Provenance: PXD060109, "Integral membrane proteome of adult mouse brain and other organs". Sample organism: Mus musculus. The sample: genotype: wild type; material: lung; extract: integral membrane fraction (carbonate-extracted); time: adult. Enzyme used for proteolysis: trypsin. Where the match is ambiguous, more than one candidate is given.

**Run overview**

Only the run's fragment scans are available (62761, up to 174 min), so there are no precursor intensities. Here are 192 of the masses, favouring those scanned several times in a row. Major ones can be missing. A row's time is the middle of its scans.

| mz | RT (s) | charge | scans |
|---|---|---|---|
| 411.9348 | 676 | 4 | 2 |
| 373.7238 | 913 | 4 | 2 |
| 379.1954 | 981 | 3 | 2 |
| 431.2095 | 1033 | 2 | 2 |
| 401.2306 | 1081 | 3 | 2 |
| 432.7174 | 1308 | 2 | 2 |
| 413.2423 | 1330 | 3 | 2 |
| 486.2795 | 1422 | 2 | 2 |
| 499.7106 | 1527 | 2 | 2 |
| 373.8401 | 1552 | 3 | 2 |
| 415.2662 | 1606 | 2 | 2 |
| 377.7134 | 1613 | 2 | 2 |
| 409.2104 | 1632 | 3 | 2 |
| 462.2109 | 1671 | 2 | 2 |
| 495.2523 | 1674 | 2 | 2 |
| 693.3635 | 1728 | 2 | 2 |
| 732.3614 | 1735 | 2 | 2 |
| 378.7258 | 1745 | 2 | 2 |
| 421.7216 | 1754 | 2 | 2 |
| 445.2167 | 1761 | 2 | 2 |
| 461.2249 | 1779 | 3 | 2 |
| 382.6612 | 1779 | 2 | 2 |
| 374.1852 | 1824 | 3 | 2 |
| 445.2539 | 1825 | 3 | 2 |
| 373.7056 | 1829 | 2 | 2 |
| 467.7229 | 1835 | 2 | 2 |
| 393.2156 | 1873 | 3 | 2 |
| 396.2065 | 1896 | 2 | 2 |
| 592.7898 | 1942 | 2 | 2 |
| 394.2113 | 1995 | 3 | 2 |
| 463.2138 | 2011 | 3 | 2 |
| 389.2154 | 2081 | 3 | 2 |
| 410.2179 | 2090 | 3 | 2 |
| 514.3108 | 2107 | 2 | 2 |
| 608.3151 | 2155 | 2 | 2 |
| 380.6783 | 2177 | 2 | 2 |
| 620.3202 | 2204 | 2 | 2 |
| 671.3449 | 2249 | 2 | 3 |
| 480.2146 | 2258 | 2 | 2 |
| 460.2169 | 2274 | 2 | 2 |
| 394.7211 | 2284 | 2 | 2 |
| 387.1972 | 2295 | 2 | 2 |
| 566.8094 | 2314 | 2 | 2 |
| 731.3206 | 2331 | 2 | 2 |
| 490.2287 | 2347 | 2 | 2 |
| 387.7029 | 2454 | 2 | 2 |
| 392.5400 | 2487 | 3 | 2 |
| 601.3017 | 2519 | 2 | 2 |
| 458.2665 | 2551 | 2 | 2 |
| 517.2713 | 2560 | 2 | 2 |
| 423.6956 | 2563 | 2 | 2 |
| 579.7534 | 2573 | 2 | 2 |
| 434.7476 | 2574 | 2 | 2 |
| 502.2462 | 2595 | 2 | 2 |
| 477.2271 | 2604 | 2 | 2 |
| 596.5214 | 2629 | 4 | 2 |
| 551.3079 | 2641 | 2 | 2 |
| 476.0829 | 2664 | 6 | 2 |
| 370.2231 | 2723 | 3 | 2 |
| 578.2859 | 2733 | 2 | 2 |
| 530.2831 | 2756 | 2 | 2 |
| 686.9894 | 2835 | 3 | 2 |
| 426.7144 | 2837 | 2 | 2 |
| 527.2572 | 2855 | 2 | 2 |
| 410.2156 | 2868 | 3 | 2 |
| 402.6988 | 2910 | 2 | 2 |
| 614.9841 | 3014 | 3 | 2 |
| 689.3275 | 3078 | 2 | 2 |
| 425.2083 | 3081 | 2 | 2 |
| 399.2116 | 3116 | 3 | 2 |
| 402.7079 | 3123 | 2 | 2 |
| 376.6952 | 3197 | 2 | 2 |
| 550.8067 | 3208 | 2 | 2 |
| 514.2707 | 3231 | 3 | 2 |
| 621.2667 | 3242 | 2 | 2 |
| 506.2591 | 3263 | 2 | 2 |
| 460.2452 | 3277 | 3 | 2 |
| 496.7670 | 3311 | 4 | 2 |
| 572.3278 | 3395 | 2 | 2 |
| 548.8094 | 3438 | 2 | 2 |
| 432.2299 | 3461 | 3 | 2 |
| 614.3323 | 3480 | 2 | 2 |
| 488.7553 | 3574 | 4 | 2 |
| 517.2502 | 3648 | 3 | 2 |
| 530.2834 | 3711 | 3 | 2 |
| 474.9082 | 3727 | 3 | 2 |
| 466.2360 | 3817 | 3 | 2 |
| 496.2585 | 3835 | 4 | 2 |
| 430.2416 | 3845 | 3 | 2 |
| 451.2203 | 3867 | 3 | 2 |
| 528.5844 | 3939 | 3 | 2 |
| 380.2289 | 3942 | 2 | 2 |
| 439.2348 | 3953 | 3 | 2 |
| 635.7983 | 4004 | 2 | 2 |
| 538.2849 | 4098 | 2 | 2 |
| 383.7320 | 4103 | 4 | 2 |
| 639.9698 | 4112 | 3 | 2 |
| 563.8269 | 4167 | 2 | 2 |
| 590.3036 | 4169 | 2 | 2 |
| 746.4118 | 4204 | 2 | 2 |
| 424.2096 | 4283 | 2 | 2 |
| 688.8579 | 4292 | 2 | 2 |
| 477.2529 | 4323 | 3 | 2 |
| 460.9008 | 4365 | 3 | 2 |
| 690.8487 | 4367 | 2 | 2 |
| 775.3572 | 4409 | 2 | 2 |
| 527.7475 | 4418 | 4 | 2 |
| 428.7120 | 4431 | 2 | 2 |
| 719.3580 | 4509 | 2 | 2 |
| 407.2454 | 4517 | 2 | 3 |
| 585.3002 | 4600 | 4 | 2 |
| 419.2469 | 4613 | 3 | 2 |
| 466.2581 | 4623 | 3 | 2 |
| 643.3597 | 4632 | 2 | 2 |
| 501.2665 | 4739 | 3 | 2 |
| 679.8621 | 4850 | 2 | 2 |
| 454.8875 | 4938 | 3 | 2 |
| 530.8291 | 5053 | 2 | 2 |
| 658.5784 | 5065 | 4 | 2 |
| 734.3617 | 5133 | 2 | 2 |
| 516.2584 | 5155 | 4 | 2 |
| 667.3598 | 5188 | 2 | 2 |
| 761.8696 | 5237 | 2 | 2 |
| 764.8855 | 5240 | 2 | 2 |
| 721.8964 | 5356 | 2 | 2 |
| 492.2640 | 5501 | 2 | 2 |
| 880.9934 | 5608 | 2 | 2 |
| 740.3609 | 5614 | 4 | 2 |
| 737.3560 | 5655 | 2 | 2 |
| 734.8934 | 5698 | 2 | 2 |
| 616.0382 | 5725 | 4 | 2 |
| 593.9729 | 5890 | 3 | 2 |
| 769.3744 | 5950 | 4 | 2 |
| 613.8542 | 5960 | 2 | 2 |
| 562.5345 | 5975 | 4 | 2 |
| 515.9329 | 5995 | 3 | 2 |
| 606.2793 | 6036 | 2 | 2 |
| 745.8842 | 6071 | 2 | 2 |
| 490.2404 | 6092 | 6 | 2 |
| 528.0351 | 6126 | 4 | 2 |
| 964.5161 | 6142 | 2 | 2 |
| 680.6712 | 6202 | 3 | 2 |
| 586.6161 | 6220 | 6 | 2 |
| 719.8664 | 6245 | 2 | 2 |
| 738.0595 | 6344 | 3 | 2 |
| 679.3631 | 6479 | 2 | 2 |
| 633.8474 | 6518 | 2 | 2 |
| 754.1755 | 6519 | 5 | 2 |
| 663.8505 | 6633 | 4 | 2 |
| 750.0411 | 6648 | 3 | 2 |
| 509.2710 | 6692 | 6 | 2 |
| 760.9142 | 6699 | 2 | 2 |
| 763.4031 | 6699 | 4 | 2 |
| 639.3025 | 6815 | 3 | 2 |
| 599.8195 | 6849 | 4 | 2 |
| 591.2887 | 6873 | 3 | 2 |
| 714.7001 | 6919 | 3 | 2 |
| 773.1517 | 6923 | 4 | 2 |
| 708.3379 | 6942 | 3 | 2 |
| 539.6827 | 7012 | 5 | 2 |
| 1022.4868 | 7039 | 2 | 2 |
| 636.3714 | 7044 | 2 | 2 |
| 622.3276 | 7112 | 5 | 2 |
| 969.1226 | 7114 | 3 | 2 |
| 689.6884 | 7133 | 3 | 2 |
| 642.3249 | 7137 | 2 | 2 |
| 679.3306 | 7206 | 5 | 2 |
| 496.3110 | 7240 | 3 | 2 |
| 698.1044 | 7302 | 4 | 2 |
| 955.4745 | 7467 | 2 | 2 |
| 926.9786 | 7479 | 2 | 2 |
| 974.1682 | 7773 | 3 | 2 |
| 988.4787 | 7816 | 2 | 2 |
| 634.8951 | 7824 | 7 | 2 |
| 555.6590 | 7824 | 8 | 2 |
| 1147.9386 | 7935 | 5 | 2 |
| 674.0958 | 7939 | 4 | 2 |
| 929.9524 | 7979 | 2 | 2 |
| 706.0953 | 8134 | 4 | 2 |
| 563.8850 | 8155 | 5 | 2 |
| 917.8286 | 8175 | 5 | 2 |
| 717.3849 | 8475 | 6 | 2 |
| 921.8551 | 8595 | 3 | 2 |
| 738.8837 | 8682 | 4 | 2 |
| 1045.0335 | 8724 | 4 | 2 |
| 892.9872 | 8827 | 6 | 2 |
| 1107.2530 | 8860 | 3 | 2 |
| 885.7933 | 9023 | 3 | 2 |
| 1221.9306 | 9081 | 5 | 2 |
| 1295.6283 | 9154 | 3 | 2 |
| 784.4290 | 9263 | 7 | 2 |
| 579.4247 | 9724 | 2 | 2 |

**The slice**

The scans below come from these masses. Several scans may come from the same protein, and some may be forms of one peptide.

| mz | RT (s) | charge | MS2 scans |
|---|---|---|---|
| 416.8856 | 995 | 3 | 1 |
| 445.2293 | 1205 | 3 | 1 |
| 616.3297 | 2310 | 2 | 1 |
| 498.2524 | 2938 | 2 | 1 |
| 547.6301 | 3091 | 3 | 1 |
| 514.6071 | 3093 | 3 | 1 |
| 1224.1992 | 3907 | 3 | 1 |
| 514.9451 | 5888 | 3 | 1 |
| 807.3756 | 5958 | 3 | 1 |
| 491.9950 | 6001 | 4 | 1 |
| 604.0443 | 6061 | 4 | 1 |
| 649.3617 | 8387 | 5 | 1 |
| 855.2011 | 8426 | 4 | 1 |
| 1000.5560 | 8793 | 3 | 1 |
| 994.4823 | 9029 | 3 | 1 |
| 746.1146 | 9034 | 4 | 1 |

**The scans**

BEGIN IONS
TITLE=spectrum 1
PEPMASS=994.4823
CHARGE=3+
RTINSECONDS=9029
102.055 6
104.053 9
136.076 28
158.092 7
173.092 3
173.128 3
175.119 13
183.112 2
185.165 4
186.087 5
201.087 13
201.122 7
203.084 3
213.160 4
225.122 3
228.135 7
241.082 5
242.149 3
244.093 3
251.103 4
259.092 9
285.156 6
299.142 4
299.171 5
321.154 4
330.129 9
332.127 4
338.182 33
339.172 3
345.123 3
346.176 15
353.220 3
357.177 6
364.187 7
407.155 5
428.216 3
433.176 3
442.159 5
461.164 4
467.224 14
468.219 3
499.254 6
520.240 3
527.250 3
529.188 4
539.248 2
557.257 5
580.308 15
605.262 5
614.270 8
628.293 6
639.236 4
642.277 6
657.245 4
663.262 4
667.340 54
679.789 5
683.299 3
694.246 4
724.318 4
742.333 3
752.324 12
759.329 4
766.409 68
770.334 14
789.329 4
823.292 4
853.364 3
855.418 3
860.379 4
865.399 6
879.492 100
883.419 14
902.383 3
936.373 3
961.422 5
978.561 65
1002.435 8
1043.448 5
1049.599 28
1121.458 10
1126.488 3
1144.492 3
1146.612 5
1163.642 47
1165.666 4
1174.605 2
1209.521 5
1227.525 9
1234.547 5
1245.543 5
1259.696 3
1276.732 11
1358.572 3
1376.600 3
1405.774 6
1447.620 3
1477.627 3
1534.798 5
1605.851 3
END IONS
Matches:
  ISYYDQLC[Carbamidomethyl]TTMAEELNAVIVSIEYR (confident, 99%)
What each peak is:
m/z 102.055: E immonium
m/z 104.053: M immonium
m/z 136.076: Y immonium
m/z 158.092: y1-NH3
m/z 173.092: internal-AE-CO
m/z 173.128: a2
m/z 175.119: y1
m/z 183.112: b2-H2O
m/z 185.165: internal-VI-CO
m/z 186.087: internal-NA
m/z 201.087: internal-AE
m/z 201.122: b2
m/z 203.084: internal-MA
m/z 213.160: internal-VI
m/z 228.135: internal-LN
m/z 241.082: internal-EE-H2O
m/z 242.149: internal-QL
m/z 244.093: internal-DQ
m/z 251.103: internal-SY
m/z 259.092: internal-EE
m/z 285.156: internal-NAV
m/z 299.171: internal-LNA
m/z 321.154: y2-NH3
m/z 330.129: internal-AEE
m/z 332.127: internal-MAE
m/z 338.182: y2
m/z 346.176: b3-H2O
m/z 357.177: internal-DQL
m/z 364.187: b3
m/z 407.155: internal-YDQ
m/z 428.216: internal-ELNA
m/z 433.176: internal-TMAE
m/z 442.159: internal-YYD
m/z 467.224: y3
m/z 499.254: a4
m/z 520.240: internal-YDQL
m/z 527.250: b4
m/z 580.308: y4
m/z 642.277: b5
m/z 667.340: y5
m/z 752.324: b6-H2O
m/z 766.409: y6
m/z 770.334: b6
m/z 855.418: a7
m/z 879.492: y7
m/z 883.419: b7
m/z 978.561: y8
m/z 1043.448: b8
m/z 1049.599: y9
m/z 1126.488: b9-H2O
m/z 1144.492: b9
m/z 1146.612: y10-NH3
m/z 1163.642: y10
m/z 1227.525: b10-H2O
m/z 1245.543: b10
m/z 1259.696: y11-NH3
m/z 1276.732: y11
m/z 1358.572: b11-H2O
m/z 1405.774: y12
m/z 1447.620: b12
m/z 1534.798: y13
m/z 1605.851: y14

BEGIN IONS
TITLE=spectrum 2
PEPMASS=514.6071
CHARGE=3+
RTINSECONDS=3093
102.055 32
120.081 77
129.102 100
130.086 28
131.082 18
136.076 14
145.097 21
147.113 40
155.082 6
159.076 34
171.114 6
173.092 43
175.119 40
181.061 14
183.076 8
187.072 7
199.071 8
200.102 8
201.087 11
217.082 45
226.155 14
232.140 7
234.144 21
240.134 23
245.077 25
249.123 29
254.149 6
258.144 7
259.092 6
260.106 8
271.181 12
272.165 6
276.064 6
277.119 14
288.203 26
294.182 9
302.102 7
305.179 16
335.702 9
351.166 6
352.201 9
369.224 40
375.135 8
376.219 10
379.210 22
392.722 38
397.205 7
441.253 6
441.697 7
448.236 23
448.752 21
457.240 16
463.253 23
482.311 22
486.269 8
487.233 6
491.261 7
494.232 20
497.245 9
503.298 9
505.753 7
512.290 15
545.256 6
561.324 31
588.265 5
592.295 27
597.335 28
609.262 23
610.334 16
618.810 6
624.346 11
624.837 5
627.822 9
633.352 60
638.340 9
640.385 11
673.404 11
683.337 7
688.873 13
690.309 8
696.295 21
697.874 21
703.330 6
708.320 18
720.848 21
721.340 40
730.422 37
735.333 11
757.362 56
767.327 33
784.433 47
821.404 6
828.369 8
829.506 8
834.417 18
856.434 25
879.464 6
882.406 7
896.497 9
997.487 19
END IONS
Matches:
  FEGSPKPEEPLRR (confident, 99%)
What each peak is:
m/z 102.055: E immonium
m/z 120.081: F immonium
m/z 175.119: y1
m/z 249.123: a2
m/z 271.181: y4(2+)
m/z 277.119: b2
m/z 335.702: y5(2+)
m/z 448.752: y7(2+)
m/z 561.324: y9(2+)
m/z 624.346: y11-H2O(2+)
m/z 624.837: y11-NH3(2+)
m/z 633.352: y11(2+)
m/z 688.873: y12-H2O(2+)
m/z 697.874: y12(2+)
m/z 879.464: y7-NH3
m/z 896.497: y7

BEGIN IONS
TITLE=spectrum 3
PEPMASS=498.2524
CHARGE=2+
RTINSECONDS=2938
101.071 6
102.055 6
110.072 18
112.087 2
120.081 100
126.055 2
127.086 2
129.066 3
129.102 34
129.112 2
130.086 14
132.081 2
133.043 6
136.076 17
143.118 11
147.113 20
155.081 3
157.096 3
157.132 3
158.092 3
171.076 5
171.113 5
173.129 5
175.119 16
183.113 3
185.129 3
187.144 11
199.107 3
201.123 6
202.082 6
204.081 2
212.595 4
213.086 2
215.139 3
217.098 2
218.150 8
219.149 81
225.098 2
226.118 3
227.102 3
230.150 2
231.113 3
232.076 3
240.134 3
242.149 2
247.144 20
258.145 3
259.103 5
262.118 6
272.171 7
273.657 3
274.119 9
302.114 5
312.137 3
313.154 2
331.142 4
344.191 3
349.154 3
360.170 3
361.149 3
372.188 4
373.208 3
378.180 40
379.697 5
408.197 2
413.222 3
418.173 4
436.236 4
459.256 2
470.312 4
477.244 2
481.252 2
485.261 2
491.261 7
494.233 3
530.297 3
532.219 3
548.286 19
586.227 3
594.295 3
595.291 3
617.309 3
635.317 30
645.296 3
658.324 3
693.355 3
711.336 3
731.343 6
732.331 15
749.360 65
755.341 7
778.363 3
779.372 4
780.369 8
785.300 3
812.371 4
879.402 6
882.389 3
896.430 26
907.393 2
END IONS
Matches:
  VFNSGIC[Carbamidomethyl]AK (confident, 99%)
What each peak is:
m/z 120.081: F immonium
m/z 129.102: y1-H2O
m/z 130.086: y1-NH3
m/z 133.043: C(cam) immonium
m/z 143.118: internal-GI-CO
m/z 147.113: y1
m/z 171.113: internal-GI
m/z 201.123: y2-NH3
m/z 202.082: internal-NS
m/z 204.081: internal-C[Carbamidomethyl]A-CO
m/z 218.150: y2
m/z 219.149: a2
m/z 232.076: internal-C[Carbamidomethyl]A
m/z 240.134: internal-SGI-H2O
m/z 247.144: b2
m/z 258.145: internal-SGI
m/z 259.103: internal-NSG
m/z 262.118: internal-FN
m/z 331.142: internal-GIC[Carbamidomethyl]
m/z 360.170: y3-H2O
m/z 372.188: internal-NSGI
m/z 378.180: y3
m/z 418.173: internal-SGIC[Carbamidomethyl]
m/z 491.261: y4
m/z 548.286: y5
m/z 617.309: y6-H2O
m/z 635.317: y6
m/z 731.343: y7-H2O
m/z 732.331: y7-NH3
m/z 749.360: y7
m/z 879.402: y8-NH3
m/z 896.430: y8

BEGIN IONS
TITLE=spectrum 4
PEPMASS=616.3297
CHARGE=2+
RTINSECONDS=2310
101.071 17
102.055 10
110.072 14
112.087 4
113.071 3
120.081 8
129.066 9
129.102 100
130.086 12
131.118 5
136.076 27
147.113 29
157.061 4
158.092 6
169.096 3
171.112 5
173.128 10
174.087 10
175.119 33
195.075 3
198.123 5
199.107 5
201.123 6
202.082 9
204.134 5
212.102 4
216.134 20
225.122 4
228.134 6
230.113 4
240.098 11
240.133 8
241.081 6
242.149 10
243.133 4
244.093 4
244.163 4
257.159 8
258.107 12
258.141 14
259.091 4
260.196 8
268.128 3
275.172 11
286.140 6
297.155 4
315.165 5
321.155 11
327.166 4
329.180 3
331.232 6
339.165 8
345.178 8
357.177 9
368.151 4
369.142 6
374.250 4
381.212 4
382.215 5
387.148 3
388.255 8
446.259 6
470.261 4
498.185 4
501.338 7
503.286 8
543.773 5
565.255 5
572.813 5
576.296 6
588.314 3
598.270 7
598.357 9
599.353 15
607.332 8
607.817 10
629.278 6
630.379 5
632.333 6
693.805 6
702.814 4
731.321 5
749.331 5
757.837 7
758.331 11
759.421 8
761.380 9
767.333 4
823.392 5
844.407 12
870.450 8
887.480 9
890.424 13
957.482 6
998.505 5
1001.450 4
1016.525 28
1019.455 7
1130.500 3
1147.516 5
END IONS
Matches:
  SKEQEELLQK (confident, 99%)
What each peak is:
m/z 101.071: Q immonium
m/z 102.055: E immonium
m/z 129.102: y1-H2O
m/z 130.086: y1-NH3
m/z 147.113: y1
m/z 198.123: b2-H2O
m/z 199.107: b2-NH3
m/z 216.134: b2
m/z 257.159: y2-H2O
m/z 258.141: y2-NH3
m/z 275.172: y2
m/z 327.166: b3-H2O
m/z 345.178: b3
m/z 369.142: internal-EQE-H2O
m/z 387.148: internal-EQE
m/z 388.255: y3
m/z 501.338: y4
m/z 572.813: y9(2+)
m/z 607.332: precursor-H2O(2+)
m/z 607.817: precursor-NH3(2+)
m/z 630.379: y5
m/z 731.321: b6
m/z 759.421: y6
m/z 844.407: b7
m/z 870.450: y7-NH3
m/z 887.480: y7
m/z 957.482: b8
m/z 998.505: y8-H2O
m/z 1016.525: y8

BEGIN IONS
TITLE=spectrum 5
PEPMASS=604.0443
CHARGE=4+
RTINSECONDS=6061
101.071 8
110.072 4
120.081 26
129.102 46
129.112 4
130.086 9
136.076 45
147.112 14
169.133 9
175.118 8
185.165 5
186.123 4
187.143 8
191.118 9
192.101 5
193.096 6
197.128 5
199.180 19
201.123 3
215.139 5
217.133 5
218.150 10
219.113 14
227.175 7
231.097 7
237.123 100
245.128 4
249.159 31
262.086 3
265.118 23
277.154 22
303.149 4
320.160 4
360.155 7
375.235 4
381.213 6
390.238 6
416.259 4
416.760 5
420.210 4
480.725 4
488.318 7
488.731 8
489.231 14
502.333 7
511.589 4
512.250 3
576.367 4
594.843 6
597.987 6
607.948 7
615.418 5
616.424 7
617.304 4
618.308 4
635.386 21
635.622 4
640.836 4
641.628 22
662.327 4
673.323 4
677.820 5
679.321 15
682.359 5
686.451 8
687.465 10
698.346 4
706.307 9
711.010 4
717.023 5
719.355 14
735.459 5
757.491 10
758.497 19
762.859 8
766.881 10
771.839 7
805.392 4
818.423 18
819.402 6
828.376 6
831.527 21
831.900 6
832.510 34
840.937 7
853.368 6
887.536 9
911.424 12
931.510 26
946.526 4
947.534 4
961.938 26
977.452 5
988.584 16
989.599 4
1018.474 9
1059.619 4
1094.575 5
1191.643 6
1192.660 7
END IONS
Matches:
  TYILTC[Carbamidomethyl]EHDVLRDDGIMYAK (confident, 99%)
What each peak is:
m/z 110.072: H immonium
m/z 129.102: y1-H2O
m/z 129.112: R immonium
m/z 130.086: y1-NH3
m/z 136.076: Y immonium
m/z 147.112: y1
m/z 201.123: y2-NH3
m/z 218.150: y2
m/z 237.123: a2
m/z 265.118: b2
m/z 381.213: y3
m/z 390.238: internal-YIL
m/z 511.589: y13(3+)
m/z 512.250: y4
m/z 607.948: y15(3+)
m/z 640.836: y11(2+)
m/z 641.628: y16(3+)
m/z 673.323: b11(2+)
m/z 679.321: y17(3+)
m/z 682.359: y6
m/z 698.346: y12(2+)
m/z 717.023: y18(3+)
m/z 766.881: y13(2+)
m/z 911.424: y15(2+)
m/z 961.938: y16(2+)
m/z 1018.474: b8
Probably co-isolated: FATEAAITILR, charge 2, m/z 603.35; its peaks: y1 175.118, b2 219.113, b3 320.160, y4 502.333, y5 615.418, y6 686.451, y7 757.491

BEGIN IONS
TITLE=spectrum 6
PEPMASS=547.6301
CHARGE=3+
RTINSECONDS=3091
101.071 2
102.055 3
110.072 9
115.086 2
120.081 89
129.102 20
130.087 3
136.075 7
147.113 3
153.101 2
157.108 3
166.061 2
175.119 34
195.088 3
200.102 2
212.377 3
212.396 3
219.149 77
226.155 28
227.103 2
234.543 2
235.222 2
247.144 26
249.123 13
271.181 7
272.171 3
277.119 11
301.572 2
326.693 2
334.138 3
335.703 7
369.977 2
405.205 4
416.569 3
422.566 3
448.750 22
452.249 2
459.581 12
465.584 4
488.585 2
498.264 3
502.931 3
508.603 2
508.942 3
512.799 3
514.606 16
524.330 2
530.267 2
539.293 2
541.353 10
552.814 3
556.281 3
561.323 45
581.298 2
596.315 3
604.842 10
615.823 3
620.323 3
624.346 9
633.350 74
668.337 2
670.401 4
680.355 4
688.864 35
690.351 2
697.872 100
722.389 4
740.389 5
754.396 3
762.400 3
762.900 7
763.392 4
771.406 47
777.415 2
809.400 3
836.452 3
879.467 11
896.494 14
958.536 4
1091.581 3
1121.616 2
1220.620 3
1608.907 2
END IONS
Compared with scan 2, the neutral mass is about 99.07 Da heavier. Recurring here: scan 2's y1, y4(2+), y5(2+), y7, y7(2+), y9(2+), y11(2+) and y12(2+).
Matches:
  VFEGSPKPEEPLRR (confident, 99%)
What each peak is:
m/z 102.055: E immonium
m/z 120.081: F immonium
m/z 157.108: y1-H2O
m/z 175.119: y1
m/z 219.149: a2
m/z 226.155: internal-PK
m/z 227.103: internal-PE
m/z 247.144: b2
m/z 249.123: internal-FE-CO
m/z 271.181: y4(2+)
m/z 277.119: internal-FE
m/z 334.138: internal-FEG
m/z 335.703: y5(2+)
m/z 448.750: y7(2+)
m/z 452.249: internal-PKPE
m/z 465.584: y12(3+)
m/z 512.799: y8(2+)
m/z 514.606: y13(3+)
m/z 524.330: y4-NH3
m/z 541.353: y4
m/z 552.814: y9-NH3(2+)
m/z 561.323: y9(2+)
m/z 604.842: y10(2+)
m/z 624.346: y11-H2O(2+)
m/z 633.350: y11(2+)
m/z 670.401: y5
m/z 688.864: y12-H2O(2+)
m/z 697.872: y12(2+)
m/z 762.400: y13-H2O(2+)
m/z 762.900: y13-NH3(2+)
m/z 771.406: y13(2+)
m/z 879.467: y7-NH3
m/z 896.494: y7

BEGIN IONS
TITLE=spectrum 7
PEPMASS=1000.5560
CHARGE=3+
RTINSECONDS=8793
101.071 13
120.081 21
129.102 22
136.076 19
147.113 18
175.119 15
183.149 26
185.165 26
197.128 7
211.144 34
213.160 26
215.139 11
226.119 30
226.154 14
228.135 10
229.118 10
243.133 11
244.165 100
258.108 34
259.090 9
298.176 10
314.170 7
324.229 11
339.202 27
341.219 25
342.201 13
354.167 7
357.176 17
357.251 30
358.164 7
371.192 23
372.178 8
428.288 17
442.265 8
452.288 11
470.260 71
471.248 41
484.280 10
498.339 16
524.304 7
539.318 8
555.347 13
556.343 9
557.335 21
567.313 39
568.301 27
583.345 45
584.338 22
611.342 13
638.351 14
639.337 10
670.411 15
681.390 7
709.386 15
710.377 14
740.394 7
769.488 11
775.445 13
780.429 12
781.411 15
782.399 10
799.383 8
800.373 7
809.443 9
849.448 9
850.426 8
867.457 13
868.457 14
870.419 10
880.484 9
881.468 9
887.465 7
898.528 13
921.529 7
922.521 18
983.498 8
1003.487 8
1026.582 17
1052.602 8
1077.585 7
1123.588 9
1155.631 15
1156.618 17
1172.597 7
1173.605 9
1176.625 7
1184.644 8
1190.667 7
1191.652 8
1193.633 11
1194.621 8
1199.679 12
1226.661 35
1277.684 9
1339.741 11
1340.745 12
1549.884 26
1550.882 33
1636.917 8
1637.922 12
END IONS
Matches:
  IVQEIPQ[Deamidated]LLDAAASPLIAEQEVLEALPK (likely, 80%)
  IVQ[Deamidated]EIPQLLDAAASPLIAEQEVLEALPK (unlikely, 15%)
The peaks do not settle the modification site.
What each peak is under the best match:
m/z 101.071: Q immonium
m/z 129.102: y1-H2O
m/z 147.113: y1
m/z 185.165: a2
m/z 213.160: b2
m/z 226.154: y2-H2O
m/z 244.165: y2
m/z 258.108: internal-DAA
m/z 298.176: internal-SPL
m/z 314.170: internal-IAE
m/z 324.229: internal-PLI
m/z 341.219: b3
m/z 342.201: internal-LLD
m/z 357.176: internal-VQE
m/z 357.251: y3
m/z 371.192: internal-QEI
m/z 428.288: y4
m/z 442.265: a4
m/z 470.260: b4
m/z 471.248: internal-Q[Deamidated]LLD
m/z 539.318: y5-H2O
m/z 555.347: a5
m/z 557.335: y5
m/z 568.301: internal-PQ[Deamidated]LLD
m/z 583.345: b5
m/z 639.337: internal-PQ[Deamidated]LLDA
m/z 670.411: y6
m/z 769.488: y7
m/z 775.445: y14(2+)
m/z 809.443: b7
m/z 898.528: y8
m/z 922.521: b8
m/z 1026.582: y9
m/z 1155.631: y10
m/z 1226.661: y11
m/z 1339.741: y12
m/z 1340.745: y12 13C
m/z 1549.884: y14
m/z 1550.882: y14 13C
m/z 1636.917: y15
m/z 1637.922: y15 13C

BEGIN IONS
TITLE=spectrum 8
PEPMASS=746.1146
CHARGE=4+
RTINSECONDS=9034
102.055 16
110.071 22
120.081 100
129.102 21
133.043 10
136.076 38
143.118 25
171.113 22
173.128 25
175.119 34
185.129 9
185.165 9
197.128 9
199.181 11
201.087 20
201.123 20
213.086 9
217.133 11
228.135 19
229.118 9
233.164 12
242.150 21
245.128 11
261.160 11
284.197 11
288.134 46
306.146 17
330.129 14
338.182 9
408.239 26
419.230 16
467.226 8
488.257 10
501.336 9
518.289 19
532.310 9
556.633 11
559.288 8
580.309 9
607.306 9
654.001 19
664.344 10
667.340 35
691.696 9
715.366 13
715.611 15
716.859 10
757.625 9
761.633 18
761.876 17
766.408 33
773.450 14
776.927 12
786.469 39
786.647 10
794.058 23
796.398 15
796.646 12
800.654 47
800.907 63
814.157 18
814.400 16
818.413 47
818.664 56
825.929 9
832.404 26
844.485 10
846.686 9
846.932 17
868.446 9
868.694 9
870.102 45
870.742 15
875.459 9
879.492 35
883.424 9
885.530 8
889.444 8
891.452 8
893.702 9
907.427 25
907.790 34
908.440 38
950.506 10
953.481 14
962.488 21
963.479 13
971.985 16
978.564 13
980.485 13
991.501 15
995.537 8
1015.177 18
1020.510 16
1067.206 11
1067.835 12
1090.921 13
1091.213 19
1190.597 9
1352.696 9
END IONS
Same neutral mass as scan 1, at another charge and at about the same time. Recurring here: scan 1's y1, y2, y3, y4, y5, y6, y7 and y8.
Matches:
  ISYYDQLC[Carbamidomethyl]TTMAEELNAVIVSIEYR (probable, 90%)
What each peak is:
m/z 102.055: E immonium
m/z 133.043: C(cam) immonium
m/z 136.076: Y immonium
m/z 173.128: a2
m/z 175.119: y1
m/z 201.123: b2
m/z 338.182: y2
m/z 467.226: y3
m/z 580.309: y4
m/z 667.340: y5
m/z 766.408: y6
m/z 879.492: y7
m/z 883.424: b7
m/z 978.564: y8
Probably co-isolated: AHLNDLENIVPFLGIGLLYSLSGPDLSTALMHFR, charge 5, m/z 745.60; its peaks: b6 664.344, y7 875.459, b8 907.427, y8 962.488, b9 1020.510, y10 1190.597

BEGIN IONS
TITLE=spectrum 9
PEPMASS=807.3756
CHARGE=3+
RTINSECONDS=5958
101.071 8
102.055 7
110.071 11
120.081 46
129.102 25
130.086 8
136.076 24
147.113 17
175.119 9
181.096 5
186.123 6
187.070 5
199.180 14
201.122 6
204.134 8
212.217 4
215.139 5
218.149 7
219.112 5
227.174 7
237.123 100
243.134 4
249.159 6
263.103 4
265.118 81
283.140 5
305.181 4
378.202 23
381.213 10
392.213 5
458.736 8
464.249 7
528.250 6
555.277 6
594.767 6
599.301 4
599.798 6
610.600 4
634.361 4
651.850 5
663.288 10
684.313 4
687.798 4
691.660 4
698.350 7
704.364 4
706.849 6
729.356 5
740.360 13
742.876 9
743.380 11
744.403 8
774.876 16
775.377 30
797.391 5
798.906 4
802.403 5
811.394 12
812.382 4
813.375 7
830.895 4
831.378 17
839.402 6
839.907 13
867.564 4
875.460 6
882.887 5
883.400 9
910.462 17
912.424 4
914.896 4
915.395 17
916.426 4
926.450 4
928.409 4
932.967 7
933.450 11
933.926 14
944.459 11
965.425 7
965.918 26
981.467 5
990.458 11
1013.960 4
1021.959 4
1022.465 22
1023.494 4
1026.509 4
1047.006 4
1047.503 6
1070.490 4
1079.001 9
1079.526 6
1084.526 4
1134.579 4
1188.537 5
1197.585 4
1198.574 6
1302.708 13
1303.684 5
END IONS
Compared with scan 5, the neutral mass is about 6.96 Da heavier. Shared peaks include scan 5's b2, y1, y2 and y3. Shifted by that mass, divided by the ion's charge: that scan's y15(2+) to 914.896, y16(2+) to 965.425.
Matches:
  TYILTC[Trioxidation]EHDVLRDDGIM[Oxidation]YAK (probable, 90%)
What each peak is:
m/z 102.055: E immonium
m/z 110.071: H immonium
m/z 129.102: y1-H2O
m/z 130.086: y1-NH3
m/z 136.076: Y immonium
m/z 147.113: y1
m/z 201.122: y2-NH3
m/z 218.149: y2
m/z 237.123: a2
m/z 265.118: b2
m/z 378.202: b3
m/z 381.213: y3
m/z 464.249: y4-CH4SO
m/z 528.250: y4
m/z 599.301: y10(2+)
m/z 599.798: y10(2+) 13C
m/z 698.350: y6
m/z 742.876: y13-CH4SO(2+)
m/z 743.380: y13-CH4SO(2+) 13C
m/z 774.876: y13(2+)
m/z 775.377: y13(2+) 13C
m/z 813.375: y7
m/z 830.895: y14-NH3(2+)
m/z 839.402: y14(2+)
m/z 914.896: y15(2+)
m/z 928.409: y8
m/z 965.425: y16(2+)
m/z 1021.959: y17(2+)
m/z 1197.585: y10

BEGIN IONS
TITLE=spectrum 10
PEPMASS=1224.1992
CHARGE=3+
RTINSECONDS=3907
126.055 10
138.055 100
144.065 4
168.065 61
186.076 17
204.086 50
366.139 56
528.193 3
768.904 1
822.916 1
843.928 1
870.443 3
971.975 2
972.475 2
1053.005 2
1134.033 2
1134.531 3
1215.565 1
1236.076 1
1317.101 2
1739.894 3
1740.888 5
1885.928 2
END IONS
Matches: no confident match

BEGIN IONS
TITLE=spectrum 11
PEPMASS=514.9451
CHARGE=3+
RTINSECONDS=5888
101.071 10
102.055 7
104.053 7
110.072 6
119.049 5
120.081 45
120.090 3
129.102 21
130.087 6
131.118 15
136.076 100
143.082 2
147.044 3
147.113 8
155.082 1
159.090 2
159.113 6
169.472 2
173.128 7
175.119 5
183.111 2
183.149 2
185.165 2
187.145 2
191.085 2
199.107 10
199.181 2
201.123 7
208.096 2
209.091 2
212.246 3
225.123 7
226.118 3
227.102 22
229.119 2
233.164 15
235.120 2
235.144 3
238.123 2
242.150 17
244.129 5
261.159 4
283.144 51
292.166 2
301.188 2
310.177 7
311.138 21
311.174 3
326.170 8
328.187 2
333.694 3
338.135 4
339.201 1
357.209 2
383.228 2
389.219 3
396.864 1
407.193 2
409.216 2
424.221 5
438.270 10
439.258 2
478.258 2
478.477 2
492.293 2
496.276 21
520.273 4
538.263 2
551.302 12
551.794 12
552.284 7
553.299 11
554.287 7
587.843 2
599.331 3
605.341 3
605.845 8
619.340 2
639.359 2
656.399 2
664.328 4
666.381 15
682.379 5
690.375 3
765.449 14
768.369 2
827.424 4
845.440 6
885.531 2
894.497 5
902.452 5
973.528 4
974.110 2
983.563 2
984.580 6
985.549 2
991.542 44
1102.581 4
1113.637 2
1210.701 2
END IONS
Matches:
  YFLQPEVLDKYK (confident, 99%)
What each peak is:
m/z 101.071: Q immonium
m/z 102.055: E immonium
m/z 120.081: F immonium
m/z 129.102: y1-H2O
m/z 130.087: y1-NH3
m/z 136.076: Y immonium
m/z 147.113: y1
m/z 199.107: internal-PE-CO
m/z 201.123: internal-EV-CO
m/z 209.091: internal-PE-H2O
m/z 226.118: internal-QP
m/z 227.102: internal-PE
m/z 229.119: internal-EV
m/z 233.164: internal-FL-CO
m/z 242.150: internal-LQ
m/z 244.129: internal-DK
m/z 261.159: internal-FL
m/z 283.144: a2
m/z 292.166: y2-H2O
m/z 310.177: y2
m/z 311.138: b2
m/z 326.170: internal-PEV
m/z 328.187: internal-VLD
m/z 333.694: y5(2+)
m/z 339.201: internal-LQP
m/z 383.228: y6(2+)
m/z 389.219: internal-FLQ
m/z 407.193: internal-DKY
m/z 424.221: b3
m/z 438.270: y3
m/z 496.276: y8(2+)
m/z 520.273: internal-LDKY
m/z 551.302: y9-H2O(2+)
m/z 551.794: y9-NH3(2+)
m/z 552.284: b4
m/z 553.299: y4
m/z 666.381: y5
m/z 682.379: internal-PEVLDK
m/z 690.375: y11(2+)
m/z 765.449: y6
m/z 894.497: y7
m/z 973.528: y8-H2O
m/z 991.542: y8
m/z 1102.581: y9-NH3

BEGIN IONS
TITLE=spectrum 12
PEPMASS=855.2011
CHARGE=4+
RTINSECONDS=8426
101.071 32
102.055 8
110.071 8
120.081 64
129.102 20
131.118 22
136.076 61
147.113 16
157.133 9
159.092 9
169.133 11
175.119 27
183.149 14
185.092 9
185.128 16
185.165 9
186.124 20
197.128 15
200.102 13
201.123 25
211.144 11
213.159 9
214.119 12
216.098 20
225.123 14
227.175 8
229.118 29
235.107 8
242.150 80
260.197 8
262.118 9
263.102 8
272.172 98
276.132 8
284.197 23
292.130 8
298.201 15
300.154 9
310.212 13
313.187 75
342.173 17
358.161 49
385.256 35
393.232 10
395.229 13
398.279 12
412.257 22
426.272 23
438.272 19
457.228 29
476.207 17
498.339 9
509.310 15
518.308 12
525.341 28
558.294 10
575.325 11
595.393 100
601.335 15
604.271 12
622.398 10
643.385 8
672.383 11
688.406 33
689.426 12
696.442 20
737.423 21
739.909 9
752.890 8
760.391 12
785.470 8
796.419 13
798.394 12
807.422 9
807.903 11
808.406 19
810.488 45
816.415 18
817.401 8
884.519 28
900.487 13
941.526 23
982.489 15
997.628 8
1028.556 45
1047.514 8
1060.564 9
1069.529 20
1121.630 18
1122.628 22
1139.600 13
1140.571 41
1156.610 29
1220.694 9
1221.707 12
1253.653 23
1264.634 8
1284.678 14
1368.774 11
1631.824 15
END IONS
Matches:
  LQALVYPVLQALDFNTPSYQQSMNTPILPR (confident, 99%)
What each peak is:
m/z 101.071: Q immonium
m/z 120.081: F immonium
m/z 136.076: Y immonium
m/z 157.133: internal-AL-CO
m/z 169.133: internal-PV-CO
m/z 175.119: y1
m/z 183.149: internal-PI-CO
m/z 185.092: internal-PS
m/z 185.128: internal-AL
m/z 185.165: internal-LV-CO
m/z 197.128: internal-PV
m/z 200.102: internal-QA
m/z 201.123: internal-LD-CO
m/z 211.144: internal-PI
m/z 213.159: internal-LV
m/z 216.098: internal-NT
m/z 225.123: b2-NH3
m/z 227.175: internal-IL
m/z 229.118: internal-LD
m/z 235.107: internal-DF-CO
m/z 242.150: b2
m/z 262.118: internal-FN
m/z 263.102: internal-DF
m/z 272.172: y2
m/z 284.197: internal-ALV
m/z 292.130: internal-YQ
m/z 298.201: y5(2+)
m/z 300.154: internal-ALD
m/z 310.212: internal-PVL
m/z 313.187: b3
m/z 385.256: y3
m/z 398.279: a4
m/z 412.257: internal-QALV
m/z 426.272: b4
m/z 438.272: internal-PVLQ
m/z 498.339: y4
m/z 509.310: internal-PVLQA
m/z 525.341: b5
m/z 595.393: y5
m/z 604.271: internal-PSYQQ
m/z 688.406: b6
m/z 696.442: y6
m/z 807.903: y14-NH3(2+)
m/z 808.406: y14-NH3(2+) 13C
m/z 810.488: y7
m/z 816.415: y14(2+)
m/z 884.519: b8
m/z 941.526: y8
m/z 1028.556: y9
m/z 1156.610: y10
m/z 1284.678: y11
m/z 1631.824: y14

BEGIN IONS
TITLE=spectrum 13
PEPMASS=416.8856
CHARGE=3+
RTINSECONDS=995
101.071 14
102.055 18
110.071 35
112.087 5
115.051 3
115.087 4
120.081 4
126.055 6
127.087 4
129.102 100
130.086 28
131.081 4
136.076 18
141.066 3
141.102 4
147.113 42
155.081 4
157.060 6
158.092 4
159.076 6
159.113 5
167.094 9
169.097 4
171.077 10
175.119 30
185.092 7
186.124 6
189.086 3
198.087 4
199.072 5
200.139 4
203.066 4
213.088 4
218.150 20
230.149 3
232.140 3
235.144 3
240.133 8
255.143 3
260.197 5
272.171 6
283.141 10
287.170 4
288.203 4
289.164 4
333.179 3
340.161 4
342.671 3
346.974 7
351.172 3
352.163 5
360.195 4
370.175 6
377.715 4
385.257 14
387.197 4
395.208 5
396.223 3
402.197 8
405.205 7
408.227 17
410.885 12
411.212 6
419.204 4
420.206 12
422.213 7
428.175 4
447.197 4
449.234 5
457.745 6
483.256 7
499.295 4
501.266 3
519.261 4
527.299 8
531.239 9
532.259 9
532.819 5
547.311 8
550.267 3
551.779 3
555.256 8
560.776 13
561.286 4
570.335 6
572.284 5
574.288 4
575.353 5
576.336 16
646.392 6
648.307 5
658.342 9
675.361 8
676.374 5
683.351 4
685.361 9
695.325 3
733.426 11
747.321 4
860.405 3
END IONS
Matches:
  QSTEKQEGTLK (probable, 90%)
What each peak is:
m/z 101.071: a1
m/z 102.055: E immonium
m/z 129.102: y1-H2O
m/z 130.086: y1-NH3
m/z 147.113: y1
m/z 198.087: b2-H2O
m/z 199.072: b2-NH3
m/z 260.197: y2
m/z 342.671: b6-H2O(2+)
m/z 410.885: precursor-H2O(3+)
m/z 411.212: precursor-NH3(3+)
m/z 428.175: b4-H2O
m/z 457.745: y8-H2O(2+)
m/z 547.311: y5
m/z 551.779: b10(2+)
m/z 574.288: b5
m/z 658.342: y6-NH3
m/z 675.361: y6

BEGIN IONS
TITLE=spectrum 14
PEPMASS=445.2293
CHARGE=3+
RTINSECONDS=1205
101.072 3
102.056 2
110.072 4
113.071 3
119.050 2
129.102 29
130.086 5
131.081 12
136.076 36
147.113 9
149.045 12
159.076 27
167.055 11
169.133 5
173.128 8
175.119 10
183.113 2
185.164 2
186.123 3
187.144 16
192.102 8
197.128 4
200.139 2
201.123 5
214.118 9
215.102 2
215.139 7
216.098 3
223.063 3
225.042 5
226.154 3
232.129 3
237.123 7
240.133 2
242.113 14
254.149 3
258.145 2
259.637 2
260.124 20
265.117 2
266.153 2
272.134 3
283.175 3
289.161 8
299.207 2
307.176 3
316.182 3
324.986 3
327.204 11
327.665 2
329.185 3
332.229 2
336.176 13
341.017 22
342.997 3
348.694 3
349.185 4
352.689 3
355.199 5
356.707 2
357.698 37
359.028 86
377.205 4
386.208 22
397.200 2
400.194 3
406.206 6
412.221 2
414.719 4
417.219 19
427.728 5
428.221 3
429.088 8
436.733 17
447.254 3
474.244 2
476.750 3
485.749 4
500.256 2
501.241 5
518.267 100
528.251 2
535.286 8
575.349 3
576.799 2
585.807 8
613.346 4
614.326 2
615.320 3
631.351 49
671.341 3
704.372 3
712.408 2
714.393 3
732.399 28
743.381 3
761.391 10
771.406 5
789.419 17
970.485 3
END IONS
Matches:
  YTVEEHKATQK (probable, 90%)
What each peak is:
m/z 101.072: Q immonium
m/z 102.056: E immonium
m/z 110.072: H immonium
m/z 129.102: y1-H2O
m/z 130.086: y1-NH3
m/z 136.076: Y immonium
m/z 147.113: y1
m/z 237.123: a2
m/z 258.145: y2-NH3
m/z 265.117: b2
m/z 356.707: y6(2+)
m/z 412.221: y7-H2O(2+)
m/z 447.254: y4
m/z 485.749: y8(2+)
m/z 535.286: y9(2+)
m/z 575.349: y5
m/z 576.799: y10-H2O(2+)
m/z 585.807: y10(2+)
m/z 712.408: y6
m/z 970.485: y8
Probably co-isolated: TGTLTQNR, charge 2, m/z 445.74; its peaks: b2 159.076, y1 175.119, b3 260.124, y2 289.161, y3 417.219, y4 518.267, y5 631.351, y6 732.399, y7 789.419

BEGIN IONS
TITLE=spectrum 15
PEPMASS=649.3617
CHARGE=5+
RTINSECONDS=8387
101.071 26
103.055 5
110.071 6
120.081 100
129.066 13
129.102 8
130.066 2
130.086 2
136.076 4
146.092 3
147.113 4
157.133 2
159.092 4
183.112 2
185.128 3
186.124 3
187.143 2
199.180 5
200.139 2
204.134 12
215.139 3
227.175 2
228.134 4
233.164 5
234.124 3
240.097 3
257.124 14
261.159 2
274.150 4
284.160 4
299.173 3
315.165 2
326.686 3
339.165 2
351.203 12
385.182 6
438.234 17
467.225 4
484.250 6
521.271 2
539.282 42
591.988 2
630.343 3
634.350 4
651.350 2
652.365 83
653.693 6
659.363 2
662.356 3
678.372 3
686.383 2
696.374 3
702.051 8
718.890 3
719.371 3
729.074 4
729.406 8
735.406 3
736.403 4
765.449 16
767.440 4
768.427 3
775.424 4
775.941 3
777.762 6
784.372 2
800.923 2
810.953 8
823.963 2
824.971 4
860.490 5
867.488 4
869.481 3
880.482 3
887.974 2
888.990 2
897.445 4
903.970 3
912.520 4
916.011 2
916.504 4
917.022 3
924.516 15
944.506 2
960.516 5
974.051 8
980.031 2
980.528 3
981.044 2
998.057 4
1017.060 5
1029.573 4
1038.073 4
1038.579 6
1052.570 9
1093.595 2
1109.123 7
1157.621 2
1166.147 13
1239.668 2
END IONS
Matches:
  GAQQVSNLIHSLGLNHHLIALNFIITSFGK (confident, 99%)
What each peak is:
m/z 101.071: a2
m/z 110.071: H immonium
m/z 120.081: F immonium
m/z 129.066: b2
m/z 129.102: y1-H2O
m/z 130.086: y1-NH3
m/z 147.113: y1
m/z 157.133: internal-IA-CO
m/z 185.128: internal-IA
m/z 186.124: y2-H2O
m/z 187.143: internal-IT-CO
m/z 199.180: internal-LI-CO
m/z 200.139: internal-QV-CO
m/z 204.134: y2
m/z 215.139: internal-IT
m/z 227.175: internal-LI
m/z 228.134: internal-QV
m/z 233.164: internal-FI-CO
m/z 240.097: b3-NH3
m/z 257.124: b3
m/z 261.159: internal-FI
m/z 299.173: internal-ALN
m/z 315.165: internal-QVS
m/z 326.686: y6(2+)
m/z 351.203: y3
m/z 385.182: b4
m/z 438.234: y4
m/z 467.225: b5-NH3
m/z 484.250: b5
m/z 521.271: y5-H2O
m/z 539.282: y5
m/z 634.350: y6-H2O
m/z 652.365: y6
m/z 678.372: b19(3+)
m/z 702.051: b20(3+)
m/z 765.449: y7
m/z 777.762: b22(3+)
m/z 903.970: b17(2+)
m/z 912.520: y8
m/z 960.516: b18(2+)
m/z 998.057: y18(2+)
m/z 1017.060: b19(2+)
m/z 1052.570: b20(2+)
m/z 1109.123: b21(2+)
m/z 1157.621: b22-NH3(2+)
m/z 1239.668: b23(2+)

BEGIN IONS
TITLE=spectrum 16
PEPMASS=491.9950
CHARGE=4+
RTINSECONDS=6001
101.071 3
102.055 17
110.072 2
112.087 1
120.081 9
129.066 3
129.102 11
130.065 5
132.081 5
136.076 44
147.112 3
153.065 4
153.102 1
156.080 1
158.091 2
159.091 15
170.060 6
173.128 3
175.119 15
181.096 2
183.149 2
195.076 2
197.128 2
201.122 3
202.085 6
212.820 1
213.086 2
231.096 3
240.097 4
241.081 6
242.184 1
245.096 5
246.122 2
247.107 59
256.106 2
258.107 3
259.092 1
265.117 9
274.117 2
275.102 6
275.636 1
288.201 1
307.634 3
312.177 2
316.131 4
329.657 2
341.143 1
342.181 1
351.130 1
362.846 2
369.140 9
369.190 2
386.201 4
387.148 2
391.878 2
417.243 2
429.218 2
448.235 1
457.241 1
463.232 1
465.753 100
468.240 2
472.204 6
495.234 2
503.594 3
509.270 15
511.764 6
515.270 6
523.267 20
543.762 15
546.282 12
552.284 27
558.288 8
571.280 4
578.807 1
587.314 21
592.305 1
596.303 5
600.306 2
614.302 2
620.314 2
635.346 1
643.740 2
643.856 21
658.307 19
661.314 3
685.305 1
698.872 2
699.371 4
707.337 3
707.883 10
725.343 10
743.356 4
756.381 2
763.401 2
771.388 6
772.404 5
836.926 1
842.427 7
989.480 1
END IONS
Matches:
  EYEEQIKDLRDELER (confident, 99%)
What each peak is:
m/z 101.071: Q immonium
m/z 102.055: a1
m/z 112.087: R-NH3 immonium
m/z 136.076: Y immonium
m/z 158.091: y1-NH3
m/z 175.119: y1
m/z 231.096: internal-EE-CO
m/z 240.097: internal-EQ-H2O
m/z 241.081: internal-EE-H2O
m/z 242.184: internal-IK
m/z 258.107: internal-EQ
m/z 259.092: internal-EE
m/z 265.117: a2
m/z 275.102: b2-H2O
m/z 369.140: internal-EEQ-H2O
m/z 387.148: internal-EEQ
m/z 391.878: y9(3+)
m/z 417.243: y3
m/z 457.241: y7-NH3(2+)
m/z 465.753: y7(2+)
m/z 515.270: y12(3+)
m/z 523.267: y8(2+)
m/z 546.282: y4
m/z 558.288: y13(3+)
m/z 578.807: y9-NH3(2+)
m/z 587.314: y9(2+)
m/z 635.346: y10-NH3(2+)
m/z 643.856: y10(2+)
m/z 661.314: y5
m/z 698.872: y11-H2O(2+)
m/z 699.371: y11-NH3(2+)
m/z 707.883: y11(2+)
m/z 763.401: y12-H2O(2+)
m/z 772.404: y12(2+)
m/z 836.926: y13(2+)
Probably co-isolated: WSLPM[Oxidation]ALSVC[Carbamidomethyl]HR, charge 3, m/z 491.58; its peaks: b2 274.117, y2 312.177, y3 472.204, y4 571.280, y5 658.307, y6 771.388, y7 842.427

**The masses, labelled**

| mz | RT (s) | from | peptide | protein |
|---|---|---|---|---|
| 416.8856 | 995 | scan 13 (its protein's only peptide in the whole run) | QSTEKQEGTLK | Akap12 (rests on one peptide) |
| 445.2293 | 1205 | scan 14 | YTVEEHKATQK | Gimap4 |
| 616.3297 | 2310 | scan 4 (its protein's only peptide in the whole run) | SKEQEELLQK | Olr1 (rests on one peptide) |
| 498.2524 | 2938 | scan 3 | VFNSGIC[Carbamidomethyl]AK | Gimap4 |
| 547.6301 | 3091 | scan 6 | VFEGSPKPEEPLRR | Nceh1 |
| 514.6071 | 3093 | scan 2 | FEGSPKPEEPLRR | Nceh1 |
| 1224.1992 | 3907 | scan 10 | unassigned | - |
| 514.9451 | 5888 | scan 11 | YFLQPEVLDKYK | Nceh1 |
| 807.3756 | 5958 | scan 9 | TYILTC[Trioxidation]EHDVLRDDGIM[Oxidation]YAK | Nceh1 |
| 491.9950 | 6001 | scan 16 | EYEEQIKDLRDELER | Gimap4 |
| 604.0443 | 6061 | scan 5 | TYILTC[Carbamidomethyl]EHDVLRDDGIMYAK | Nceh1 |
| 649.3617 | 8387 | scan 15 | GAQQVSNLIHSLGLNHHLIALNFIITSFGK | Nceh1 |
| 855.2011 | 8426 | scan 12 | LQALVYPVLQALDFNTPSYQQSMNTPILPR | Nceh1 |
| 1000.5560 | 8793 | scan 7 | IVQEIPQ[Deamidated]LLDAAASPLIAEQEVLEALPK (site uncertain) | Nceh1 |
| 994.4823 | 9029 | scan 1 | ISYYDQLC[Carbamidomethyl]TTMAEELNAVIVSIEYR | Nceh1 |
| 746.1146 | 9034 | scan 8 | ISYYDQLC[Carbamidomethyl]TTMAEELNAVIVSIEYR | Nceh1 |

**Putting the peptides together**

- Scans 1, 2, 5, 6, 7, 8, 9, 11, 12 and 15: 8 peptides of Neutral cholesterol ester hydrolase 1 (Nceh1, Q8BLF1). These scans cover residues 42-71, 94-107, 124-148, 168-179, 216-245 and 312-359 of its 408 residues.
- Scans 3, 14 and 16: 3 peptides of GTPase IMAP family member 4 (Gimap4, Q99JY3). These scans cover residues 55-63, 126-136 and 258-272 of its 328 residues.